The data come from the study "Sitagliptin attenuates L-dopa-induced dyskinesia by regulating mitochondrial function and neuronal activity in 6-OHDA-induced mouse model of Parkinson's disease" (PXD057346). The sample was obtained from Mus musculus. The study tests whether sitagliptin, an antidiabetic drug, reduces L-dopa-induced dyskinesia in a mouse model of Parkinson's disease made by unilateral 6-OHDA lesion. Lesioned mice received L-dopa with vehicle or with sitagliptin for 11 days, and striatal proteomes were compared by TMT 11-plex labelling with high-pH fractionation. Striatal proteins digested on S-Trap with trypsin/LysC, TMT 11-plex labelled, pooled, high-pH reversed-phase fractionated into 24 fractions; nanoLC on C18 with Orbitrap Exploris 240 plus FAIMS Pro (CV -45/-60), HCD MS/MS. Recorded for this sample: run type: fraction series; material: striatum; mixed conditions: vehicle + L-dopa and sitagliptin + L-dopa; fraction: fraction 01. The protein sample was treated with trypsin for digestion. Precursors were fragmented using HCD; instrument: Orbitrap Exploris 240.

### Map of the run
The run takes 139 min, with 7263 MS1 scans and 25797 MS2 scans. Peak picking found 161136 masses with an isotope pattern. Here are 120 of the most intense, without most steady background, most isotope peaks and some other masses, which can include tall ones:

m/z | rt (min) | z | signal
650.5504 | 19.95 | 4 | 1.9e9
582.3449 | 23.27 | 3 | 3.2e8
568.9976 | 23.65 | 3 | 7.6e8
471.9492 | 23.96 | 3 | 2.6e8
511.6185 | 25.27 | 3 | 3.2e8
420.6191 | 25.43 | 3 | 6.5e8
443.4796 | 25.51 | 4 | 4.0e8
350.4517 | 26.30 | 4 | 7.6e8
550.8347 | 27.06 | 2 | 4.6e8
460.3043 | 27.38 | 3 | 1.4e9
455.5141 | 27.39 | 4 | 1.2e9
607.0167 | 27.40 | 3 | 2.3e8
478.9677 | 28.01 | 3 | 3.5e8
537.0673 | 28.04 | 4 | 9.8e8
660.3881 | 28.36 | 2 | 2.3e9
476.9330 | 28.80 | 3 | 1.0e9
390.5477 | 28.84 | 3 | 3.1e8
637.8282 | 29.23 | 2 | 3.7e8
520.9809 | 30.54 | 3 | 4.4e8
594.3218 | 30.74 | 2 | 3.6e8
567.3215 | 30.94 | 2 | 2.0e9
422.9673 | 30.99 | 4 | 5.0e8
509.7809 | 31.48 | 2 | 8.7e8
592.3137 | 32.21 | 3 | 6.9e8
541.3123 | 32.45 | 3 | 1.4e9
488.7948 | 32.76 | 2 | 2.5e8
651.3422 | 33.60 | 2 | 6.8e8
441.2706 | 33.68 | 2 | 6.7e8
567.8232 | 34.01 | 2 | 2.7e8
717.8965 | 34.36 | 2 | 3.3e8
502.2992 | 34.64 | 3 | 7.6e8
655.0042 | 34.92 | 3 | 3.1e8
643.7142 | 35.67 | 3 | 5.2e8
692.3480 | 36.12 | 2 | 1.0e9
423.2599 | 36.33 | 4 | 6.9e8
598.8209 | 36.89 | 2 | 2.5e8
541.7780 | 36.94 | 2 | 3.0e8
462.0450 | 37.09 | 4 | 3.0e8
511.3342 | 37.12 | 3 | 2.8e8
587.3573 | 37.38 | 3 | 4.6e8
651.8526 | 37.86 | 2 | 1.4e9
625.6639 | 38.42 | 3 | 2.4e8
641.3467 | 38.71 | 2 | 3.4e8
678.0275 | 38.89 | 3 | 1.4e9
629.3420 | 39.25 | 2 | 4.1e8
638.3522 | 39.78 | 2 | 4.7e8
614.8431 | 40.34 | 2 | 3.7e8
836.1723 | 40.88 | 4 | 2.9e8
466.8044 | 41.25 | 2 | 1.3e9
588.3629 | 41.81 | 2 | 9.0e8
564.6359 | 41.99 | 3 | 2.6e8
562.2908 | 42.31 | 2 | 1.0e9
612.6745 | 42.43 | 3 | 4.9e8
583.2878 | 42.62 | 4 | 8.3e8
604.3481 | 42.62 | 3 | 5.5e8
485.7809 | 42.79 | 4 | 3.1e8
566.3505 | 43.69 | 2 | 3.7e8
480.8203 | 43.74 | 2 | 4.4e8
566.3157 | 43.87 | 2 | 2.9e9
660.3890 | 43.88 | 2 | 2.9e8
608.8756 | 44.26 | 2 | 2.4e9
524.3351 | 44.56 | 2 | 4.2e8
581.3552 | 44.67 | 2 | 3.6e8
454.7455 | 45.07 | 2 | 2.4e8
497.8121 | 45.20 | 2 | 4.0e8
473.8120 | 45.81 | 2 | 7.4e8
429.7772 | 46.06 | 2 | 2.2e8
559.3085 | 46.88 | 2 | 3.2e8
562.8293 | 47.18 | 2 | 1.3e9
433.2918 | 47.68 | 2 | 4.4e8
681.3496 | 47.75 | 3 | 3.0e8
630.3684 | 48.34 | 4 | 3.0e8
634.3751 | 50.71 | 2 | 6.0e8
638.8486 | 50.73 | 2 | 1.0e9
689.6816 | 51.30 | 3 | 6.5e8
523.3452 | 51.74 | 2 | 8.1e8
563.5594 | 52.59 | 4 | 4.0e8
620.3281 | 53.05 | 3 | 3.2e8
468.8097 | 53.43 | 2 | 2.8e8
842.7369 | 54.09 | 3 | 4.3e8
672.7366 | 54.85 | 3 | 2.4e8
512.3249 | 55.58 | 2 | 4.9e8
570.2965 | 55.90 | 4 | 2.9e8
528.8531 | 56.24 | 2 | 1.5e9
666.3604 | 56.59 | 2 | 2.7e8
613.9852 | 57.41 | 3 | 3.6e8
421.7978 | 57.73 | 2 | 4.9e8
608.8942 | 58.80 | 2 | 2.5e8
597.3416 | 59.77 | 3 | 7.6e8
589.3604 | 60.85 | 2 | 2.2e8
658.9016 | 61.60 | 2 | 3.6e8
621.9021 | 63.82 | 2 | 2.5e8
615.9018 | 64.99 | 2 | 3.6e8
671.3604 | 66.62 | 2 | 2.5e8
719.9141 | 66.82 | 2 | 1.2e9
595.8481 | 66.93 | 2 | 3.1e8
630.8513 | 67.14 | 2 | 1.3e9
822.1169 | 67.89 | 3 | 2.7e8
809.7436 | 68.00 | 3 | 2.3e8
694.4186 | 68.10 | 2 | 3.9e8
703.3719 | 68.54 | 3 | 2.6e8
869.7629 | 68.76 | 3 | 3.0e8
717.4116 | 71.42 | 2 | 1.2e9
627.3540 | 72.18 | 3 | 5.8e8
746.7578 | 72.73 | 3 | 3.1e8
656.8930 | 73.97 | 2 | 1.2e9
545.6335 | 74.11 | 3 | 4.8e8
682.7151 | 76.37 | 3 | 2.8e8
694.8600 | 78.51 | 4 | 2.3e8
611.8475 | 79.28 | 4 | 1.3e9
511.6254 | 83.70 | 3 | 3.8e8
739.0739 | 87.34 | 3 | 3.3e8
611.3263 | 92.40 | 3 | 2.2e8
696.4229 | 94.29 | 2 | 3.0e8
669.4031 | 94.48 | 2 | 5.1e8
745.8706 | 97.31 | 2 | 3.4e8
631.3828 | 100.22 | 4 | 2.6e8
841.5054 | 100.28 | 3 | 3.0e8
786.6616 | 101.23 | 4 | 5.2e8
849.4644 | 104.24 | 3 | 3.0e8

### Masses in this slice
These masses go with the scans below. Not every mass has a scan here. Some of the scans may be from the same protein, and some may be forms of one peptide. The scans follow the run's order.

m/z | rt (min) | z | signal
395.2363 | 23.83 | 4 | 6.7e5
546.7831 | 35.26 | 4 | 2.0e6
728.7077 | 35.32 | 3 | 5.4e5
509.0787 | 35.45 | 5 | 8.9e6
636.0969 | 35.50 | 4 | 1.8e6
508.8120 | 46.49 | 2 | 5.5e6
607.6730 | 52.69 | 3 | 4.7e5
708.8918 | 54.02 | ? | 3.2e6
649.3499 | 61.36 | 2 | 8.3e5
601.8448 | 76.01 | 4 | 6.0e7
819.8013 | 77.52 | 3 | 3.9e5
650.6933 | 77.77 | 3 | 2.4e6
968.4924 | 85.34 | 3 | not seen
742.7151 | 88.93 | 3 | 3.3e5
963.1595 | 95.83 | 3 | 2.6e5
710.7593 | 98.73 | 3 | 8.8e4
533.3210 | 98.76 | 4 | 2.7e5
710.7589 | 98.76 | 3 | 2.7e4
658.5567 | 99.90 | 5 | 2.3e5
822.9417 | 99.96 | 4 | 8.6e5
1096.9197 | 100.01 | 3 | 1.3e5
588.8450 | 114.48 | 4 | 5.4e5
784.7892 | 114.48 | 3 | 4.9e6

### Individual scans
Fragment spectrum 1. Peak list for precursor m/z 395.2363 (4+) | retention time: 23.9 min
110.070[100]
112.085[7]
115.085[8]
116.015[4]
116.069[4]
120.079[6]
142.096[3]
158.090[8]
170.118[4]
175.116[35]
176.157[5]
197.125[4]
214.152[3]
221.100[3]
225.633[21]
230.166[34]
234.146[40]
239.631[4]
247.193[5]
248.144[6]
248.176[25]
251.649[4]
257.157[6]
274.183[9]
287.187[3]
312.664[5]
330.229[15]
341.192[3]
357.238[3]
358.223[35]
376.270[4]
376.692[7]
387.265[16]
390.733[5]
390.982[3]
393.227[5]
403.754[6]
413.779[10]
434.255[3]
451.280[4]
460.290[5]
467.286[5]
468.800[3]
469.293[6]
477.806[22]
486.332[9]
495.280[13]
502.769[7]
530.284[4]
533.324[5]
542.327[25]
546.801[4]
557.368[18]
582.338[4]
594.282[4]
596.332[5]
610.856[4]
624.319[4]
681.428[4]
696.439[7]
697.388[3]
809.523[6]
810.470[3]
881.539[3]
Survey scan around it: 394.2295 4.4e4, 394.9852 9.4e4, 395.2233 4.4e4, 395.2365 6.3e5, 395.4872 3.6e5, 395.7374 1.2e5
Candidate: (+229.16)-QHEQLRAVIVR
Estimated confidence: almost certain, 99%
From: Cytoplasmic dynein 1 heavy chain 1 (Dync1h1, Q9JHU4)
Identified fragments:
ion	m/z
immonium H	110.070
y(1)	175.116
b(1)	358.223
tag ion	230.166
y(9)^2	542.327
y(8)^2	477.806
y(5)	557.368
y(3)	387.265
a(1)	330.229
b(2)	495.280
y(7)^2	413.779
y(2)	274.183
y(4)	486.332
y(1)-17	158.090
b(4)^2	376.692
y(6)-17	696.439
immonium R-17	112.085
b(6)-17^2	502.769
b(2)^2	248.144
y(8)-17^2	469.293
y(7)-17	809.523
y(2)-17	257.157
a(2)	467.286
y(9)-18^2	533.324
prec-18^4	390.733
b(8)^2	596.332
b(3)^2	312.664
b(2)-17^2	239.631
b(3)	624.319
y(10)^2	610.856
b(7)^2	546.801
y(6)^2	357.238
b(6)^3	341.192
prec-17^4	390.982

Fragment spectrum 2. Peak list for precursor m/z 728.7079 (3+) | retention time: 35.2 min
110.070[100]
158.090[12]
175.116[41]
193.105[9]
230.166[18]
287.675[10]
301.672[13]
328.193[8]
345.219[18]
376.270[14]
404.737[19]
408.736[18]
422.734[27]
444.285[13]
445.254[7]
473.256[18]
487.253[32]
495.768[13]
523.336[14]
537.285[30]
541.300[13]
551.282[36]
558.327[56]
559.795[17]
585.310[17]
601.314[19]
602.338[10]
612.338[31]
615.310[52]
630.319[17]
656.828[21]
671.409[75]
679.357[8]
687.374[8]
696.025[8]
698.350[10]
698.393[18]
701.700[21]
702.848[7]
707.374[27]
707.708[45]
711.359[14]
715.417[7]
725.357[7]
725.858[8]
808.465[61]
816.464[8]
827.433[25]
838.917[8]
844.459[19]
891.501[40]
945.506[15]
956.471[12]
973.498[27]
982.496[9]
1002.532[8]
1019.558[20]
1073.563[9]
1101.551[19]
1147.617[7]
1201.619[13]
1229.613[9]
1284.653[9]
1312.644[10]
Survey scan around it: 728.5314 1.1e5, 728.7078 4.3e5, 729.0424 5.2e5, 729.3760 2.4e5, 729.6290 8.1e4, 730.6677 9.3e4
Candidate: (+229.16)-RSELEEQQM(+15.99)HLNVGLR
Estimated confidence: almost certain, 99%
From: Cytoplasmic dynein 1 heavy chain 1 (Dync1h1, Q9JHU4)
Identified fragments:
ion	m/z
immonium H	110.070
y(6)	671.409
y(7)	808.465
y(5)	558.327
b(8)^2	615.310
prec-64^3 13C	707.708
y(1)	175.116
y(8)-64	891.501
b(7)^2	551.282
b(6)^2	487.253
b(6)	973.498
b(5)^2	422.734
prec-64^3	707.374
b(5)-17	827.433
y(9)-64	1019.558
y(7)^2	404.737
b(5)	844.459
b(7)	1101.551
tag ion	230.166
y(3)	345.219
b(4)-17	698.393
b(3)-17	585.310
a(6)	945.506
a(8)	1201.619
b(3)^2	301.672
y(5)-17	541.300
y(4)	444.285
y(1)-17	158.090
b(6)-17	956.471
b(3)	602.338
b(9)-64	1312.644
b(8)	1229.613
a(7)	1073.563
y(3)-17	328.193
a(5)	816.464
b(4)	715.417
y(10)-64	1147.617

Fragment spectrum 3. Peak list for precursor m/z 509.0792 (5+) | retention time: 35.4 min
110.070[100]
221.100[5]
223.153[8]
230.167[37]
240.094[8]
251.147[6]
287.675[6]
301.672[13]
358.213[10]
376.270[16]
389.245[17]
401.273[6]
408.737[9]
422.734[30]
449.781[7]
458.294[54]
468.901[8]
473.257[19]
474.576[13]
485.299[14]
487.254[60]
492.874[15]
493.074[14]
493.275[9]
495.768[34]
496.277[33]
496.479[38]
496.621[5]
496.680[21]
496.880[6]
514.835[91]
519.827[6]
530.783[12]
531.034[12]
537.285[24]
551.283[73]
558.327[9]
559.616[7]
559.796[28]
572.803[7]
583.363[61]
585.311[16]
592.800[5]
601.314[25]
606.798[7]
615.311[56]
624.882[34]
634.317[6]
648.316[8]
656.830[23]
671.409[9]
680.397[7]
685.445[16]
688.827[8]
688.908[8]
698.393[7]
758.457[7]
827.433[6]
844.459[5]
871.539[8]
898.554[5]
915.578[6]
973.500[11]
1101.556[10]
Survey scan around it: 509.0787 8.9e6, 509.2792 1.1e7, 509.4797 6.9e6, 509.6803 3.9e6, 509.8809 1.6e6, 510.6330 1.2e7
Against scan 2, this peptide measures about 357.26 Da heavier. Shared peaks include that scan's b(3)^2, b(5), b(5)^2, b(6), b(6)^2, b(7), b(7)^2 and b(8)^2. Moved by the same mass, divided by the ion's charge: that scan's y(5) to 915.578 (y(6) here), y(7)^2 to 583.363 (y(8)^2 here).
Candidate: (+229.16)-RSELEEQQM(+15.99)HLNVGLRK(+229.16)
Estimated confidence: almost certain, 99%
From: Cytoplasmic dynein 1 heavy chain 1 (Dync1h1, Q9JHU4)
Identified fragments:
ion	m/z
immonium H	110.070
y(7)^2	514.835
b(7)^2	551.283
y(8)^2	583.363
b(6)^2	487.254
b(8)^2	615.311
y(6)^2	458.294
prec-64^5 13C	496.479
tag ion	230.167
prec-64^5	496.277
b(5)^2	422.734
prec-64^5 13C2	496.680
y(8)^3	389.245
b(3)-17	585.311
y(1)	376.270
y(4)-17	685.445
b(3)^2	301.672
b(6)	973.500
b(4)^2	358.213
b(7)	1101.556
b(9)^2	688.827
int(HL-28)	223.153
b(4)-17	698.393
b(8)-17^2	606.798
y(6)-17^2	449.781
prec-64^5 13C3	496.880
y(6)	915.578
y(5)^2	401.273
b(5)-17	827.433
int(HL)	251.147
y(6)-17	898.554
b(5)	844.459

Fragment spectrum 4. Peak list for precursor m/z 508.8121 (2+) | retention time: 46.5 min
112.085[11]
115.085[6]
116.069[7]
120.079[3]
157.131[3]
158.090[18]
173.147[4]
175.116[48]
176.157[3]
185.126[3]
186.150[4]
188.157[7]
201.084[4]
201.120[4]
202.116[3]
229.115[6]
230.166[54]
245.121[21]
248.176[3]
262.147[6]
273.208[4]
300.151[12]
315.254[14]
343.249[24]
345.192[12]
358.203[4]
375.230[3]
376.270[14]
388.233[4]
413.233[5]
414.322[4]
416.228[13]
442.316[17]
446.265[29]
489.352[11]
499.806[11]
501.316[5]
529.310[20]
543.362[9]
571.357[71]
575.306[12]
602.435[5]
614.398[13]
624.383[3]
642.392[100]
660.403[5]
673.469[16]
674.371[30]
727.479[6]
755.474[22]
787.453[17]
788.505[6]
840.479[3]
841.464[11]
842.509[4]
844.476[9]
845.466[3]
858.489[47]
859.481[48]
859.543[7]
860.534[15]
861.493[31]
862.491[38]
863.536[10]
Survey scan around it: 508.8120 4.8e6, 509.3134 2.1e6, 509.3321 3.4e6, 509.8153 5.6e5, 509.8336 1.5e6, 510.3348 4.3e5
Candidate: (+229.16)-LVEAISR
Estimated confidence: almost certain, 99%
From: Cytoplasmic dynein 1 heavy chain 1 (Dync1h1, Q9JHU4)
Identified fragments:
ion	m/z
b(4)	642.392
b(3)	571.357
tag ion	230.166
y(1)	175.116
y(6)	674.371
y(4)	446.265
b(1)	343.249
b(5)	755.474
y(2)-17	245.121
y(1)-17	158.090
b(2)	442.316
a(1)	315.254
a(4)	614.398
y(5)	575.306
int(VEA)	300.151
immonium R-17	112.085
prec-18^2	499.806
a(3)	543.362
y(2)	262.147
a(5)	727.479
int(VE)	229.115
int(VEAI)	413.233
y(3)-17	358.203
int(IS)	201.120
b(6)	842.509
a(2)	414.322
int(EA)	201.084
int(AI)	185.126
y(3)	375.230
int(AI-28)	157.131
b(4)-18	624.383

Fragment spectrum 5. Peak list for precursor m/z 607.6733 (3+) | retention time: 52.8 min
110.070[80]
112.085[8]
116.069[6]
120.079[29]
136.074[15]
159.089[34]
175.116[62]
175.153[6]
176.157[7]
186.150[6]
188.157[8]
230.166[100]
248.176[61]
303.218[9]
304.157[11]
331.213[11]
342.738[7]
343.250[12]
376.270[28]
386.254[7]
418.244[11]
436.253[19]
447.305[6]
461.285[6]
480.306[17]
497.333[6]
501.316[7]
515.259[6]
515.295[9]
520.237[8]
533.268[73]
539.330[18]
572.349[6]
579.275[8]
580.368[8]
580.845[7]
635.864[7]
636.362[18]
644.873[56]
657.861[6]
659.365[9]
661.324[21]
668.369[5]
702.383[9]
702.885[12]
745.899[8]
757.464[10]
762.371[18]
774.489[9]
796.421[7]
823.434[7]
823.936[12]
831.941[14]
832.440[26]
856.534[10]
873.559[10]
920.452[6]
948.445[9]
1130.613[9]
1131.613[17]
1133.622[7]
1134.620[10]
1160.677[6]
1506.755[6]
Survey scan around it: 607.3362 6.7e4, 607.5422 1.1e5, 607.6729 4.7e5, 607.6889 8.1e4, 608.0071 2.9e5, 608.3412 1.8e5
Candidate: (+229.16)-TSDQTWVK(+229.16)LER
Estimated confidence: almost certain, 99%
From: Cytoplasmic dynein 1 heavy chain 1 (Dync1h1, Q9JHU4)
Identified fragments:
ion	m/z
tag ion	230.166
b(3)	533.268
y(1)	175.116
y(8)^2	644.873
immonium W	159.089
b(4)	661.324
y(8)-17^2	636.362
b(5)	762.371
b(8)^2	702.885
b(1)	331.213
b(2)	418.244
y(2)	304.157
y(5)-17	856.534
y(5)	873.559
y(4)-17	757.464
y(4)	774.489
y(9)^2	702.383
a(1)	303.218
b(6)	948.445
immonium R-17	112.085
y(10)^2	745.899
y(8)-18^2	635.864
y(7)^2	580.845
y(7)	1160.677
b(3)-18	515.259
a(6)	920.452

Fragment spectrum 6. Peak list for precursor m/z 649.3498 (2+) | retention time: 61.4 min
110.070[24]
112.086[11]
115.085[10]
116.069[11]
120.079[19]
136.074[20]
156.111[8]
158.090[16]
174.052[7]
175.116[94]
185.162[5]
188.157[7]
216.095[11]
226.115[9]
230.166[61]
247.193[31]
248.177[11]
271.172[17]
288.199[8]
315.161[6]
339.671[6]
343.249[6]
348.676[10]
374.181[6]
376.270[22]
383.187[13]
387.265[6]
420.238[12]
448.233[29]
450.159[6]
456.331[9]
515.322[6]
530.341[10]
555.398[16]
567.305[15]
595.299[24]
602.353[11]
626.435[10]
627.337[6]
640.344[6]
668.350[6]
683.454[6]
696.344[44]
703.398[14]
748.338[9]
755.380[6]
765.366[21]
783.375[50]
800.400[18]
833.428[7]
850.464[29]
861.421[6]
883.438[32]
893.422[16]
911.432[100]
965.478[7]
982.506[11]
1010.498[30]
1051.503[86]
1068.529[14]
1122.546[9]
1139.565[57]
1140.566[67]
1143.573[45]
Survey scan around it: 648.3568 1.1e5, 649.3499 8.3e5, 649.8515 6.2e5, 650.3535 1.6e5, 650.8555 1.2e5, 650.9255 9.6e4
Candidate: (+229.16)-W(+31.99)FTSQVIR
Estimated confidence: highly likely, 90%
From: Cytoplasmic dynein 1 heavy chain 1 (Dync1h1, Q9JHU4)
Identified fragments:
ion	m/z
b(5)	911.432
y(1)	175.116
tag ion	230.166
b(4)	783.375
b(3)	696.344
a(5)	883.438
b(6)	1010.498
y(7)	850.464
b(1)	448.233
b(2)	595.299
b(4)-18	765.366
immonium F	120.079
y(2)-17	271.172
y(1)-17	158.090
b(5)-18	893.422
a(2)	567.305
y(6)	703.398
a(1)	420.238
int(SQ)	216.095
a(6)	982.506
y(5)	602.353
immonium R-17	112.086
y(2)	288.199
y(3)	387.265
a(3)	668.350
prec-18^2	640.344
a(4)	755.380
int(SQV)	315.161
y(4)	515.322

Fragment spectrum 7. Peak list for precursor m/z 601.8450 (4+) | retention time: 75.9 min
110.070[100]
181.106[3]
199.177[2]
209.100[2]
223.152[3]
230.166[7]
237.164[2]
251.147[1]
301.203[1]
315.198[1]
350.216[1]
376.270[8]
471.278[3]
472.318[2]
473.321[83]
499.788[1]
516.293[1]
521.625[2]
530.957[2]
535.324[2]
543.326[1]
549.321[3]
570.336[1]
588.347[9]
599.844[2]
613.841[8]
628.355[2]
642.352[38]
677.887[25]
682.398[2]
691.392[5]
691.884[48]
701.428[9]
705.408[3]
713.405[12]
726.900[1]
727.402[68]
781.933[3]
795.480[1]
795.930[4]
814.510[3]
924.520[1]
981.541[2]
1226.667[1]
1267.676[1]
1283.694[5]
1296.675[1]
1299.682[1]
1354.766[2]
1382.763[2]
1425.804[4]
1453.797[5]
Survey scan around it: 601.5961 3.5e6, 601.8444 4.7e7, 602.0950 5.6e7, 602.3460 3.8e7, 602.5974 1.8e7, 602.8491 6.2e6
Candidate: (+229.16)-ALERLEGVEGVAHIIDPK(+229.16)
Estimated confidence: almost certain, 99%
From: Cytoplasmic dynein 1 heavy chain 1 (Dync1h1, Q9JHU4)
Identified fragments:
ion	m/z
immonium H	110.070
y(2)	473.321
b(12)^2	727.402
b(11)^2	691.884
b(10)^2	642.352
y(4)	701.428
y(3)	588.347
y(1)	376.270
b(9)^2	613.841
tag ion	230.166
b(10)	1283.694
b(12)	1453.797
b(13)^2	795.930
a(12)	1425.804
int(HI-28)	223.152
b(8)^2	549.321
y(5)	814.510
int(AH-28)	181.106
b(6)^2	471.278
b(4)-17	682.398
b(13)^3	530.957
int(AH)	209.100
b(11)	1382.763
a(11)	1354.766
y(2)^2	237.164
b(7)-17	981.541
int(HI)	251.147
b(9)	1226.667
y(3)-18	570.336
b(7)^2	499.788
b(3)	543.326
b(4)^2	350.216
b(5)-17	795.480
b(6)-17	924.520
b(1)	301.203

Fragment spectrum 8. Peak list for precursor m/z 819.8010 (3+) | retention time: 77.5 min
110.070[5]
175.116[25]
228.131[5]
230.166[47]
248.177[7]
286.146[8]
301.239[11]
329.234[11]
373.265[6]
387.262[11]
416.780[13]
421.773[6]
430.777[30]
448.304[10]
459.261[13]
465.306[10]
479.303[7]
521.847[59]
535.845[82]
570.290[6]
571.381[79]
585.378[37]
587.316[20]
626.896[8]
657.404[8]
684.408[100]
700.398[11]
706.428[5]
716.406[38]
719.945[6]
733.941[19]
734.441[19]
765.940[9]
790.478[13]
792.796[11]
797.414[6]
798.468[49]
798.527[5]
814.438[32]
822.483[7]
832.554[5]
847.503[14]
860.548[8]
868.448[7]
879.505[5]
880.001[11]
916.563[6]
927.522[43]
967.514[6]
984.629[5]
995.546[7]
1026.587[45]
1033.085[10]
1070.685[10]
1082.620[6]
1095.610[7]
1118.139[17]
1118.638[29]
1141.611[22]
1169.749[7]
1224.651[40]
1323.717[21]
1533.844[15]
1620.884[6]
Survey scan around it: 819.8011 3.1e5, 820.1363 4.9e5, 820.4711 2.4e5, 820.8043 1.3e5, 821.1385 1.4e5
Candidate: (+229.16)-VSK(+229.16)SPLVM(+15.99)DVLNIQGVQR
Estimated confidence: almost certain, 99%
From: Cytoplasmic dynein 1 heavy chain 1 (Dync1h1, Q9JHU4)
Identified fragments:
ion	m/z
b(6)^2	535.845
prec-64^3	798.468
tag ion	230.166
y(9)	1026.587
y(8)	927.522
y(11)-64	1224.651
b(9)^2	716.406
b(7)^2	585.378
y(7)	814.438
b(4)^2	430.777
y(1)	175.116
y(10)	1141.611
y(12)-64	1323.717
y(5)	587.316
y(14)-64	1533.844
y(4)	459.261
a(1)	301.239
b(1)	329.234
y(6)	700.398
b(3)^2	387.262
b(6)	1070.685
b(10)^2	765.940
b(4)	860.548
y(2)-17	286.146
b(11)^2	822.483
b(7)	1169.749
b(5)^2	479.303
y(5)-17	570.290
y(15)-64	1620.884
b(4)-18^2	421.773
y(7)-17	797.414
b(12)^2	879.505
a(4)	832.554
int(LN)	228.131

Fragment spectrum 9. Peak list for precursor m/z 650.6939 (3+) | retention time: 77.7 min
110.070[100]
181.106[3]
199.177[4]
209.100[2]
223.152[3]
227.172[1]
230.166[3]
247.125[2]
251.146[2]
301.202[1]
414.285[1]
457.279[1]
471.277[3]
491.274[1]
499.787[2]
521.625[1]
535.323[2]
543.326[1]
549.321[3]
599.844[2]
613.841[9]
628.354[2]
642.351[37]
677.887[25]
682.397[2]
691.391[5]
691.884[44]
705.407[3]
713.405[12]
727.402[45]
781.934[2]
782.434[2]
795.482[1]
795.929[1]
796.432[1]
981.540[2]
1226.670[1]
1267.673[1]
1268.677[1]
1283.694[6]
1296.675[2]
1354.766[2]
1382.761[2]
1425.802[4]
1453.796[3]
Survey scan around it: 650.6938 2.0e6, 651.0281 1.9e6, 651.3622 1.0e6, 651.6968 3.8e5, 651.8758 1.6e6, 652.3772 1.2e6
Compared with scan 7, this peptide measures about 454.29 Da lighter. Shared peaks include that scan's b(9)^2, b(10), b(10)^2, b(11), b(11)^2, b(12), b(12)^2 and b(13)^2.
Candidate: (+229.16)-ALERLEGVEGVAHIID
Estimated confidence: almost certain, 99%
From: Cytoplasmic dynein 1 heavy chain 1 (Dync1h1, Q9JHU4)
Identified fragments:
ion	m/z
immonium H	110.070
b(12)^2	727.402
b(11)^2	691.884
b(10)^2	642.351
b(9)^2	613.841
b(10)	1283.694
a(12)	1425.802
int(II-28)	199.177
b(12)	1453.796
b(6)^2	471.277
int(AH-28)	181.106
tag ion	230.166
b(8)^2	549.321
int(HI-28)	223.152
a(11)	1354.766
b(7)-17	981.540
b(11)	1382.761
int(AH)	209.100
y(2)	247.125
b(7)^2	499.787
b(4)-17	682.397
int(HI)	251.146
b(9)	1226.670
b(13)^2 13C	796.432
int(II)	227.172
b(5)-17	795.482
b(1)	301.202
b(13)^2	795.929
b(7)-17^2	491.274
b(3)	543.326
b(2)	414.285

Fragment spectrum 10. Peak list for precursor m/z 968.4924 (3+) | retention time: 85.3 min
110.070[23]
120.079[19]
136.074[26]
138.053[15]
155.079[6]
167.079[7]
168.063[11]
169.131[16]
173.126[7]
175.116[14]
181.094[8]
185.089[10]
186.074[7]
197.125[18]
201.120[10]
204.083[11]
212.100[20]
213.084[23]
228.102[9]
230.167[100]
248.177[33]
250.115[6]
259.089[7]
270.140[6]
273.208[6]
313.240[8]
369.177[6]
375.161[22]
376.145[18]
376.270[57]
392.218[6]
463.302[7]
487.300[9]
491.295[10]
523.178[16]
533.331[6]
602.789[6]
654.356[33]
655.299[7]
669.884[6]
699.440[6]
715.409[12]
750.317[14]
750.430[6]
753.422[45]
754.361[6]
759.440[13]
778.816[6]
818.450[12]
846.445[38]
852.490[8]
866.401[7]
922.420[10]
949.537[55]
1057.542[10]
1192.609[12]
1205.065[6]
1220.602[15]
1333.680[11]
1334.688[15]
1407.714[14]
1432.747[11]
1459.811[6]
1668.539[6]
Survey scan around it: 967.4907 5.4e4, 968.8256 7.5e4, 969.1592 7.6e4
Candidate: MDLEK(+229.16)PNYIVPDYM(+15.99)PVVYDK(+229.16)
Estimated confidence: highly likely, 95%
From: Cytoplasmic dynein 1 heavy chain 1 (Dync1h1, Q9JHU4)
Identified fragments:
ion	m/z
tag ion	230.167
y(1)	376.270
y(6)	949.537
y(4)	753.422
b(5)	846.445
y(3)	654.356
immonium Y	136.074
int(PNY)	375.161
int(PDY)	376.145
int(PDYM(+15.99))	523.178
b(8)	1220.602
b(9) 13C	1334.688
y(10)-64	1407.714
a(5)	818.450
a(8)	1192.609
int(DLEK(+229.16))	715.409
b(10)	1432.747
b(9)	1333.680
b(7)	1057.542
y(2)	491.295
y(5)	852.490

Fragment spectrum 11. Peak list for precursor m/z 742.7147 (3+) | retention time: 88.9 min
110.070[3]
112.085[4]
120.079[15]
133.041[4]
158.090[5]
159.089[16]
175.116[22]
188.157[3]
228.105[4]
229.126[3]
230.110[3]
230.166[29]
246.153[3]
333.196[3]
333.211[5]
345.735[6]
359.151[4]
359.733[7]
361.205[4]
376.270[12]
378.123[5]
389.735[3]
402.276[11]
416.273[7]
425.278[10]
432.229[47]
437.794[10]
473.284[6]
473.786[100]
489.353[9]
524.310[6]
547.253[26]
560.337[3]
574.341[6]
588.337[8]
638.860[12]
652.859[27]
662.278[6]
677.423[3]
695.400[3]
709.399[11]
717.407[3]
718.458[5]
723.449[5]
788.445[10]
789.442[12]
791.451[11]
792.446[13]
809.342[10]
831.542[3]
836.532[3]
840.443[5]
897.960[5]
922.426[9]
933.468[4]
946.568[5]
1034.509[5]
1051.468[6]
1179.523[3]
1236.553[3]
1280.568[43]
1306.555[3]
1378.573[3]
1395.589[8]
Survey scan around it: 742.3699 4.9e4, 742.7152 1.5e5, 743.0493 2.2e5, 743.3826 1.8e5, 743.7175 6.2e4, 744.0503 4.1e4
Candidate: (+229.16)-MK(+229.16)LN(+0.98)TQEIFDDWAR
Estimated confidence: almost certain, 99%
From: Cytoplasmic dynein 1 heavy chain 1 (Dync1h1, Q9JHU4)
Identified fragments:
ion	m/z
b(4)^2	473.786
y(3)	432.229
y(10)	1280.568
tag ion	230.166
b(7)^2	652.859
y(4)	547.253
y(1)	175.116
immonium W	159.089
immonium F	120.079
b(8)^2	709.399
y(6)	809.342
y(7)	922.426
b(6)^2	588.337
y(11)	1395.589
b(3)^2	416.273
b(2)^2	359.733
y(5)	662.278
y(8)	1051.468
b(5)^2	524.310
int(FDD)	378.123
b(10)^2	840.443
a(1)	333.211
b(4)	946.568
b(11)^2	897.960
y(1)-17	158.090
b(2)	718.458
int(TQE)	359.151
y(13)^2	933.468
immonium R-17	112.085
b(1)	361.205
y(9)	1179.523
y(2)-17	229.126
y(2)	246.153
b(3)	831.542
y(11)-17	1378.573
int(TQ)	230.110

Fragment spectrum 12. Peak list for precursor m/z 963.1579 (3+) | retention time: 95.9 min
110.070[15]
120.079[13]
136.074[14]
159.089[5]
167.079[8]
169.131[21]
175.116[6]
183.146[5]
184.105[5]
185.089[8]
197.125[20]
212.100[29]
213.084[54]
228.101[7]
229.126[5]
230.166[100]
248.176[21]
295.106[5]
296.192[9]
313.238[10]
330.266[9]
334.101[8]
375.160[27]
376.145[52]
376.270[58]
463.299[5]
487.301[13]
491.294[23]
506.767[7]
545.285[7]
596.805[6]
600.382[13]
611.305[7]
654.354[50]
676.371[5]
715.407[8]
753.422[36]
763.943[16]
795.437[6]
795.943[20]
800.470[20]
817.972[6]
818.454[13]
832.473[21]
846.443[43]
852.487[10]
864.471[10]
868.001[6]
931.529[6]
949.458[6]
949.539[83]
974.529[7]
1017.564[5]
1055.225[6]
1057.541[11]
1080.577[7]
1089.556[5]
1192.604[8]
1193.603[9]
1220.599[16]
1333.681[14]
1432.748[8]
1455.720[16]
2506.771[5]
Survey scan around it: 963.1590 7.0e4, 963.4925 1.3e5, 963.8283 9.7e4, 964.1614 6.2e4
Relative to scan 10, this peptide measures about 16.00 Da lighter. Shared peaks include scan 10's b(9), b(10), y(1), y(2), y(3), y(4), y(5) and y(6).
Candidate: MDLEK(+229.16)PNYIVPDYMPVVYDK(+229.16)
Estimated confidence: almost certain, 99%
From: Cytoplasmic dynein 1 heavy chain 1 (Dync1h1, Q9JHU4)
Identified fragments:
ion	m/z
tag ion	230.166
y(6)	949.539
y(1)	376.270
int(PDY)	376.145
y(3)	654.354
b(5)	846.443
y(4)	753.422
int(PNY)	375.160
y(2)	491.294
y(10)	1455.720
b(8)	1220.599
b(9)	1333.681
immonium Y	136.074
a(5)	818.454
int(LEK(+229.16))	600.382
b(7)	1057.541
y(5)	852.487
a(8) 13C	1193.603
int(PVV)	296.192
int(DLEK(+229.16))	715.407
a(8)	1192.604
b(10)	1432.748
y(7)	1080.577
y(6)-18	931.529

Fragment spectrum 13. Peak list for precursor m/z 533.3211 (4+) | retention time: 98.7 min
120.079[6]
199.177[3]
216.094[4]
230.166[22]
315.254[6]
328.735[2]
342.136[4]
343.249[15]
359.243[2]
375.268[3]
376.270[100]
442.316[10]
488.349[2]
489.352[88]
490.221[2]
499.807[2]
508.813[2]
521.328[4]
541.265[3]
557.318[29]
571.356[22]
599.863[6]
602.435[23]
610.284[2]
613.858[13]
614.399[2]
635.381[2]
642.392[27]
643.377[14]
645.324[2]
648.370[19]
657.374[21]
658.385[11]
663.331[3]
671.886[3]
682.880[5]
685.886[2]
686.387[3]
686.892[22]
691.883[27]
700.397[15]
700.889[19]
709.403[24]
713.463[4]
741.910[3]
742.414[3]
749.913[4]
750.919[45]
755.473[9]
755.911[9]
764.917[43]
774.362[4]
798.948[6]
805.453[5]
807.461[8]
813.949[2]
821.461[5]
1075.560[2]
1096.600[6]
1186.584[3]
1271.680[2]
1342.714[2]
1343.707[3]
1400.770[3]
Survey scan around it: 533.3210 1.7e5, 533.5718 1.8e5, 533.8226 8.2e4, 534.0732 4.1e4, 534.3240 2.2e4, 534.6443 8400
Relative to scan 4, this peptide measures about 1113.65 Da heavier. The peaks in common include that scan's b(1), b(2), b(3), b(4) and b(5).
Candidate: (+229.16)-LVEAISRDLSSQLLK(+229.16)
Estimated confidence: almost certain, 99%
From: Cytoplasmic dynein 1 heavy chain 1 (Dync1h1, Q9JHU4)
Identified fragments:
ion	m/z
y(1)	376.270
y(2)	489.352
b(12)^2	764.917
b(8)^2	557.318
b(11)-18^2	691.883
b(4)	642.392
y(3)	602.435
b(3)	571.356
tag ion	230.166
b(10)^2	657.374
b(10)-18^2	648.370
b(11)^2	700.889
b(1)	343.249
b(9)^2	613.858
b(2)	442.316
b(5)	755.473
b(12)-18^2	755.911
b(8)-17	1096.600
a(1)	315.254
b(13)^2	821.461
y(4)-17	713.463
int(SQ)	216.094
b(11)	1400.770
a(4)	614.399
b(7)^2	499.807
y(1)-17	359.243

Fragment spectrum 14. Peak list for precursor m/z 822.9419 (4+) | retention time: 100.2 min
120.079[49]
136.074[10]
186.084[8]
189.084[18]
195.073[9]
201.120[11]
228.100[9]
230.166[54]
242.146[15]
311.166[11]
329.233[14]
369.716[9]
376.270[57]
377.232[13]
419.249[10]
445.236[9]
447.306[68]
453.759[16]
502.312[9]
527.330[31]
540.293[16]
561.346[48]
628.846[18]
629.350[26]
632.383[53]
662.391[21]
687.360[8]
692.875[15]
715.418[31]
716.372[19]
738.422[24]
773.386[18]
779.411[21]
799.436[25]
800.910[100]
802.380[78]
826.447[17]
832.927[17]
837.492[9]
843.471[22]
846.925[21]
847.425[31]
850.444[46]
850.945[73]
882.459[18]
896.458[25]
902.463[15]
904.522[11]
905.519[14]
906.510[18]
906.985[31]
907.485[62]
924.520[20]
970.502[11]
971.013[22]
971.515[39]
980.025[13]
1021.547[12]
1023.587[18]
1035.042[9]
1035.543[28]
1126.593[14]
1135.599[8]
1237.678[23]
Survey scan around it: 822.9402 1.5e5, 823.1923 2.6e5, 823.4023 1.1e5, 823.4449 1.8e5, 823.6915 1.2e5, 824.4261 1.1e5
Candidate: (+229.16)-FYFDPK(+229.16)QTDVLQQLSIQM(+15.99)ANAK(+229.16)
Estimated confidence: almost certain, 99%
From: Cytoplasmic dynein 1 heavy chain 1 (Dync1h1, Q9JHU4)
Identified fragments:
ion	m/z
b(9)^2	800.910
b(4)	802.380
b(10)^2 13C	850.945
y(2)	447.306
b(11)^2 13C	907.485
y(1)	376.270
tag ion	230.166
y(4)	632.383
immonium F	120.079
y(3)	561.346
b(10)^2	850.444
y(21)^3	971.515
b(11)^2	906.985
y(5)-64	715.418
b(6)^2 13C	629.350
int(PK(+229.16)QTD)	799.436
y(6)-64	843.471
b(12)^2	971.013
y(5)	779.411
b(6)^2	628.846
b(2)	540.293
b(7)^2	692.875
int(LQ)	242.146
b(15)-17^2	1126.593
b(1)	377.232
int(LS)	201.120
immonium Y	136.074
b(13)^2	1035.042
int(AN)	186.084
b(3)	687.360

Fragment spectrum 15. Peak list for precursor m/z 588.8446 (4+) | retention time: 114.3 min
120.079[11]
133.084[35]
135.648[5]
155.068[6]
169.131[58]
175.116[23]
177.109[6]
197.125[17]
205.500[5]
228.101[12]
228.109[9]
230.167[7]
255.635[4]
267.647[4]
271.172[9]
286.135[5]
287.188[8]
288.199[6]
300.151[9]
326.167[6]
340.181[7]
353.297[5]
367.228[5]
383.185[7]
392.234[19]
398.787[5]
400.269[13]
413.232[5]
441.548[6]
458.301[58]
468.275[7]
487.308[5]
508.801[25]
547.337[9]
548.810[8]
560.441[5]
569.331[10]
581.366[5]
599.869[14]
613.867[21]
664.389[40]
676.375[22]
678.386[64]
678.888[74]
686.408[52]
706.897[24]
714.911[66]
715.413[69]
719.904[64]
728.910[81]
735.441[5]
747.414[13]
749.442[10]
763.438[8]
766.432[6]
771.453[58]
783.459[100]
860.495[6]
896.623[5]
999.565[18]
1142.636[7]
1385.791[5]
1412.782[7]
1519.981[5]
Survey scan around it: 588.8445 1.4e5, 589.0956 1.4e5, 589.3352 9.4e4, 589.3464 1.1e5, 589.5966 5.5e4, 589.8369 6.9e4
Candidate: (+229.16)-GIFEALRPLETLPVEGLIR
Estimated confidence: almost certain, 99%
From: Cytoplasmic dynein 1 heavy chain 1 (Dync1h1, Q9JHU4)
Identified fragments:
ion	m/z
y(7)	783.459
b(11)^2	728.910
b(10)^2 13C	678.888
b(11)-18^2	719.904
b(10)^2	678.386
y(4)	458.301
int(PV-28)	169.131
y(6)	686.408
b(7)^2	508.801
y(1)	175.116
b(4)	676.375
b(9)^2	613.867
y(7)^2	392.234
b(7)-17	999.565
int(PV)	197.125
b(5)	747.414
b(2)	400.269
immonium F	120.079
y(5)-18	569.331
b(3)	547.337
int(EGL)	300.151
y(2)-17	271.172
b(1)	287.188
b(8)-17^2	548.810
int(PLE)	340.181
tag ion	230.167
int(PVEG)	383.185
y(7)-17	766.432
y(2)	288.199
b(6)	860.495
int(PVE)	326.167
int(VEG)	286.135
int(EGLI)	413.232

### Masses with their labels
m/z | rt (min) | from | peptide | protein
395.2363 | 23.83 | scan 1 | (+229.16)-QHEQLRAVIVR | Dync1h1
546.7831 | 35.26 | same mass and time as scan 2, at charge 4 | (+229.16)-RSELEEQQM(+15.99)HLNVGLR | Dync1h1
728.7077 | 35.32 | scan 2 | (+229.16)-RSELEEQQM(+15.99)HLNVGLR | Dync1h1
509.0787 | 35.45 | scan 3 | (+229.16)-RSELEEQQM(+15.99)HLNVGLRK(+229.16) | Dync1h1
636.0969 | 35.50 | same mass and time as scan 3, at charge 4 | (+229.16)-RSELEEQQM(+15.99)HLNVGLRK(+229.16) | Dync1h1
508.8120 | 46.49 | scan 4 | (+229.16)-LVEAISR | Dync1h1
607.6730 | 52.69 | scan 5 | (+229.16)-TSDQTWVK(+229.16)LER | Dync1h1
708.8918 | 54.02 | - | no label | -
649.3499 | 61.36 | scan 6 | (+229.16)-W(+31.99)FTSQVIR | Dync1h1
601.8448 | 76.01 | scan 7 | (+229.16)-ALERLEGVEGVAHIIDPK(+229.16) | Dync1h1
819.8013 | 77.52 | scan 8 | (+229.16)-VSK(+229.16)SPLVM(+15.99)DVLNIQGVQR | Dync1h1
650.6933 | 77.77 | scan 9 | (+229.16)-ALERLEGVEGVAHIID | Dync1h1
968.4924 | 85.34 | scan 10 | MDLEK(+229.16)PNYIVPDYM(+15.99)PVVYDK(+229.16) | Dync1h1
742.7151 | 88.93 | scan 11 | (+229.16)-MK(+229.16)LN(+0.98)TQEIFDDWAR | Dync1h1
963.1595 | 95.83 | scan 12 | MDLEK(+229.16)PNYIVPDYMPVVYDK(+229.16) | Dync1h1
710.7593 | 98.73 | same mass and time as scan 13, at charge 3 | (+229.16)-LVEAISRDLSSQLLK(+229.16) | Dync1h1
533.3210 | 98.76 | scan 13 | (+229.16)-LVEAISRDLSSQLLK(+229.16) | Dync1h1
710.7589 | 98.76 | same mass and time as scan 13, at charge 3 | (+229.16)-LVEAISRDLSSQLLK(+229.16) | Dync1h1
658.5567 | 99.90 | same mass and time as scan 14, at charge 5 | (+229.16)-FYFDPK(+229.16)QTDVLQQLSIQM(+15.99)ANAK(+229.16) | Dync1h1
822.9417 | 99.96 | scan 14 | (+229.16)-FYFDPK(+229.16)QTDVLQQLSIQM(+15.99)ANAK(+229.16) | Dync1h1
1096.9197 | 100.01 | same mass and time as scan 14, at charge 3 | (+229.16)-FYFDPK(+229.16)QTDVLQQLSIQM(+15.99)ANAK(+229.16) | Dync1h1
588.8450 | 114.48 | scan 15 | (+229.16)-GIFEALRPLETLPVEGLIR | Dync1h1
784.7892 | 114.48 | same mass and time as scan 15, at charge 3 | (+229.16)-GIFEALRPLETLPVEGLIR | Dync1h1

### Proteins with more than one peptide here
- Scans 1, 2, 3, 4, 5, 6, 7, 8, 9, 10, 11, 12, 13, 14 and 15: 14 peptides of Cytoplasmic dynein 1 heavy chain 1 (Dync1h1, Q9JHU4). These scans cover residues 378-392, 470-480, 689-702, 1580-1597, 1842-1863, 2238-2255, 2693-2703, 2803-2821, 3051-3058, 3111-3130 and 3189-3205 of its 4644 residues.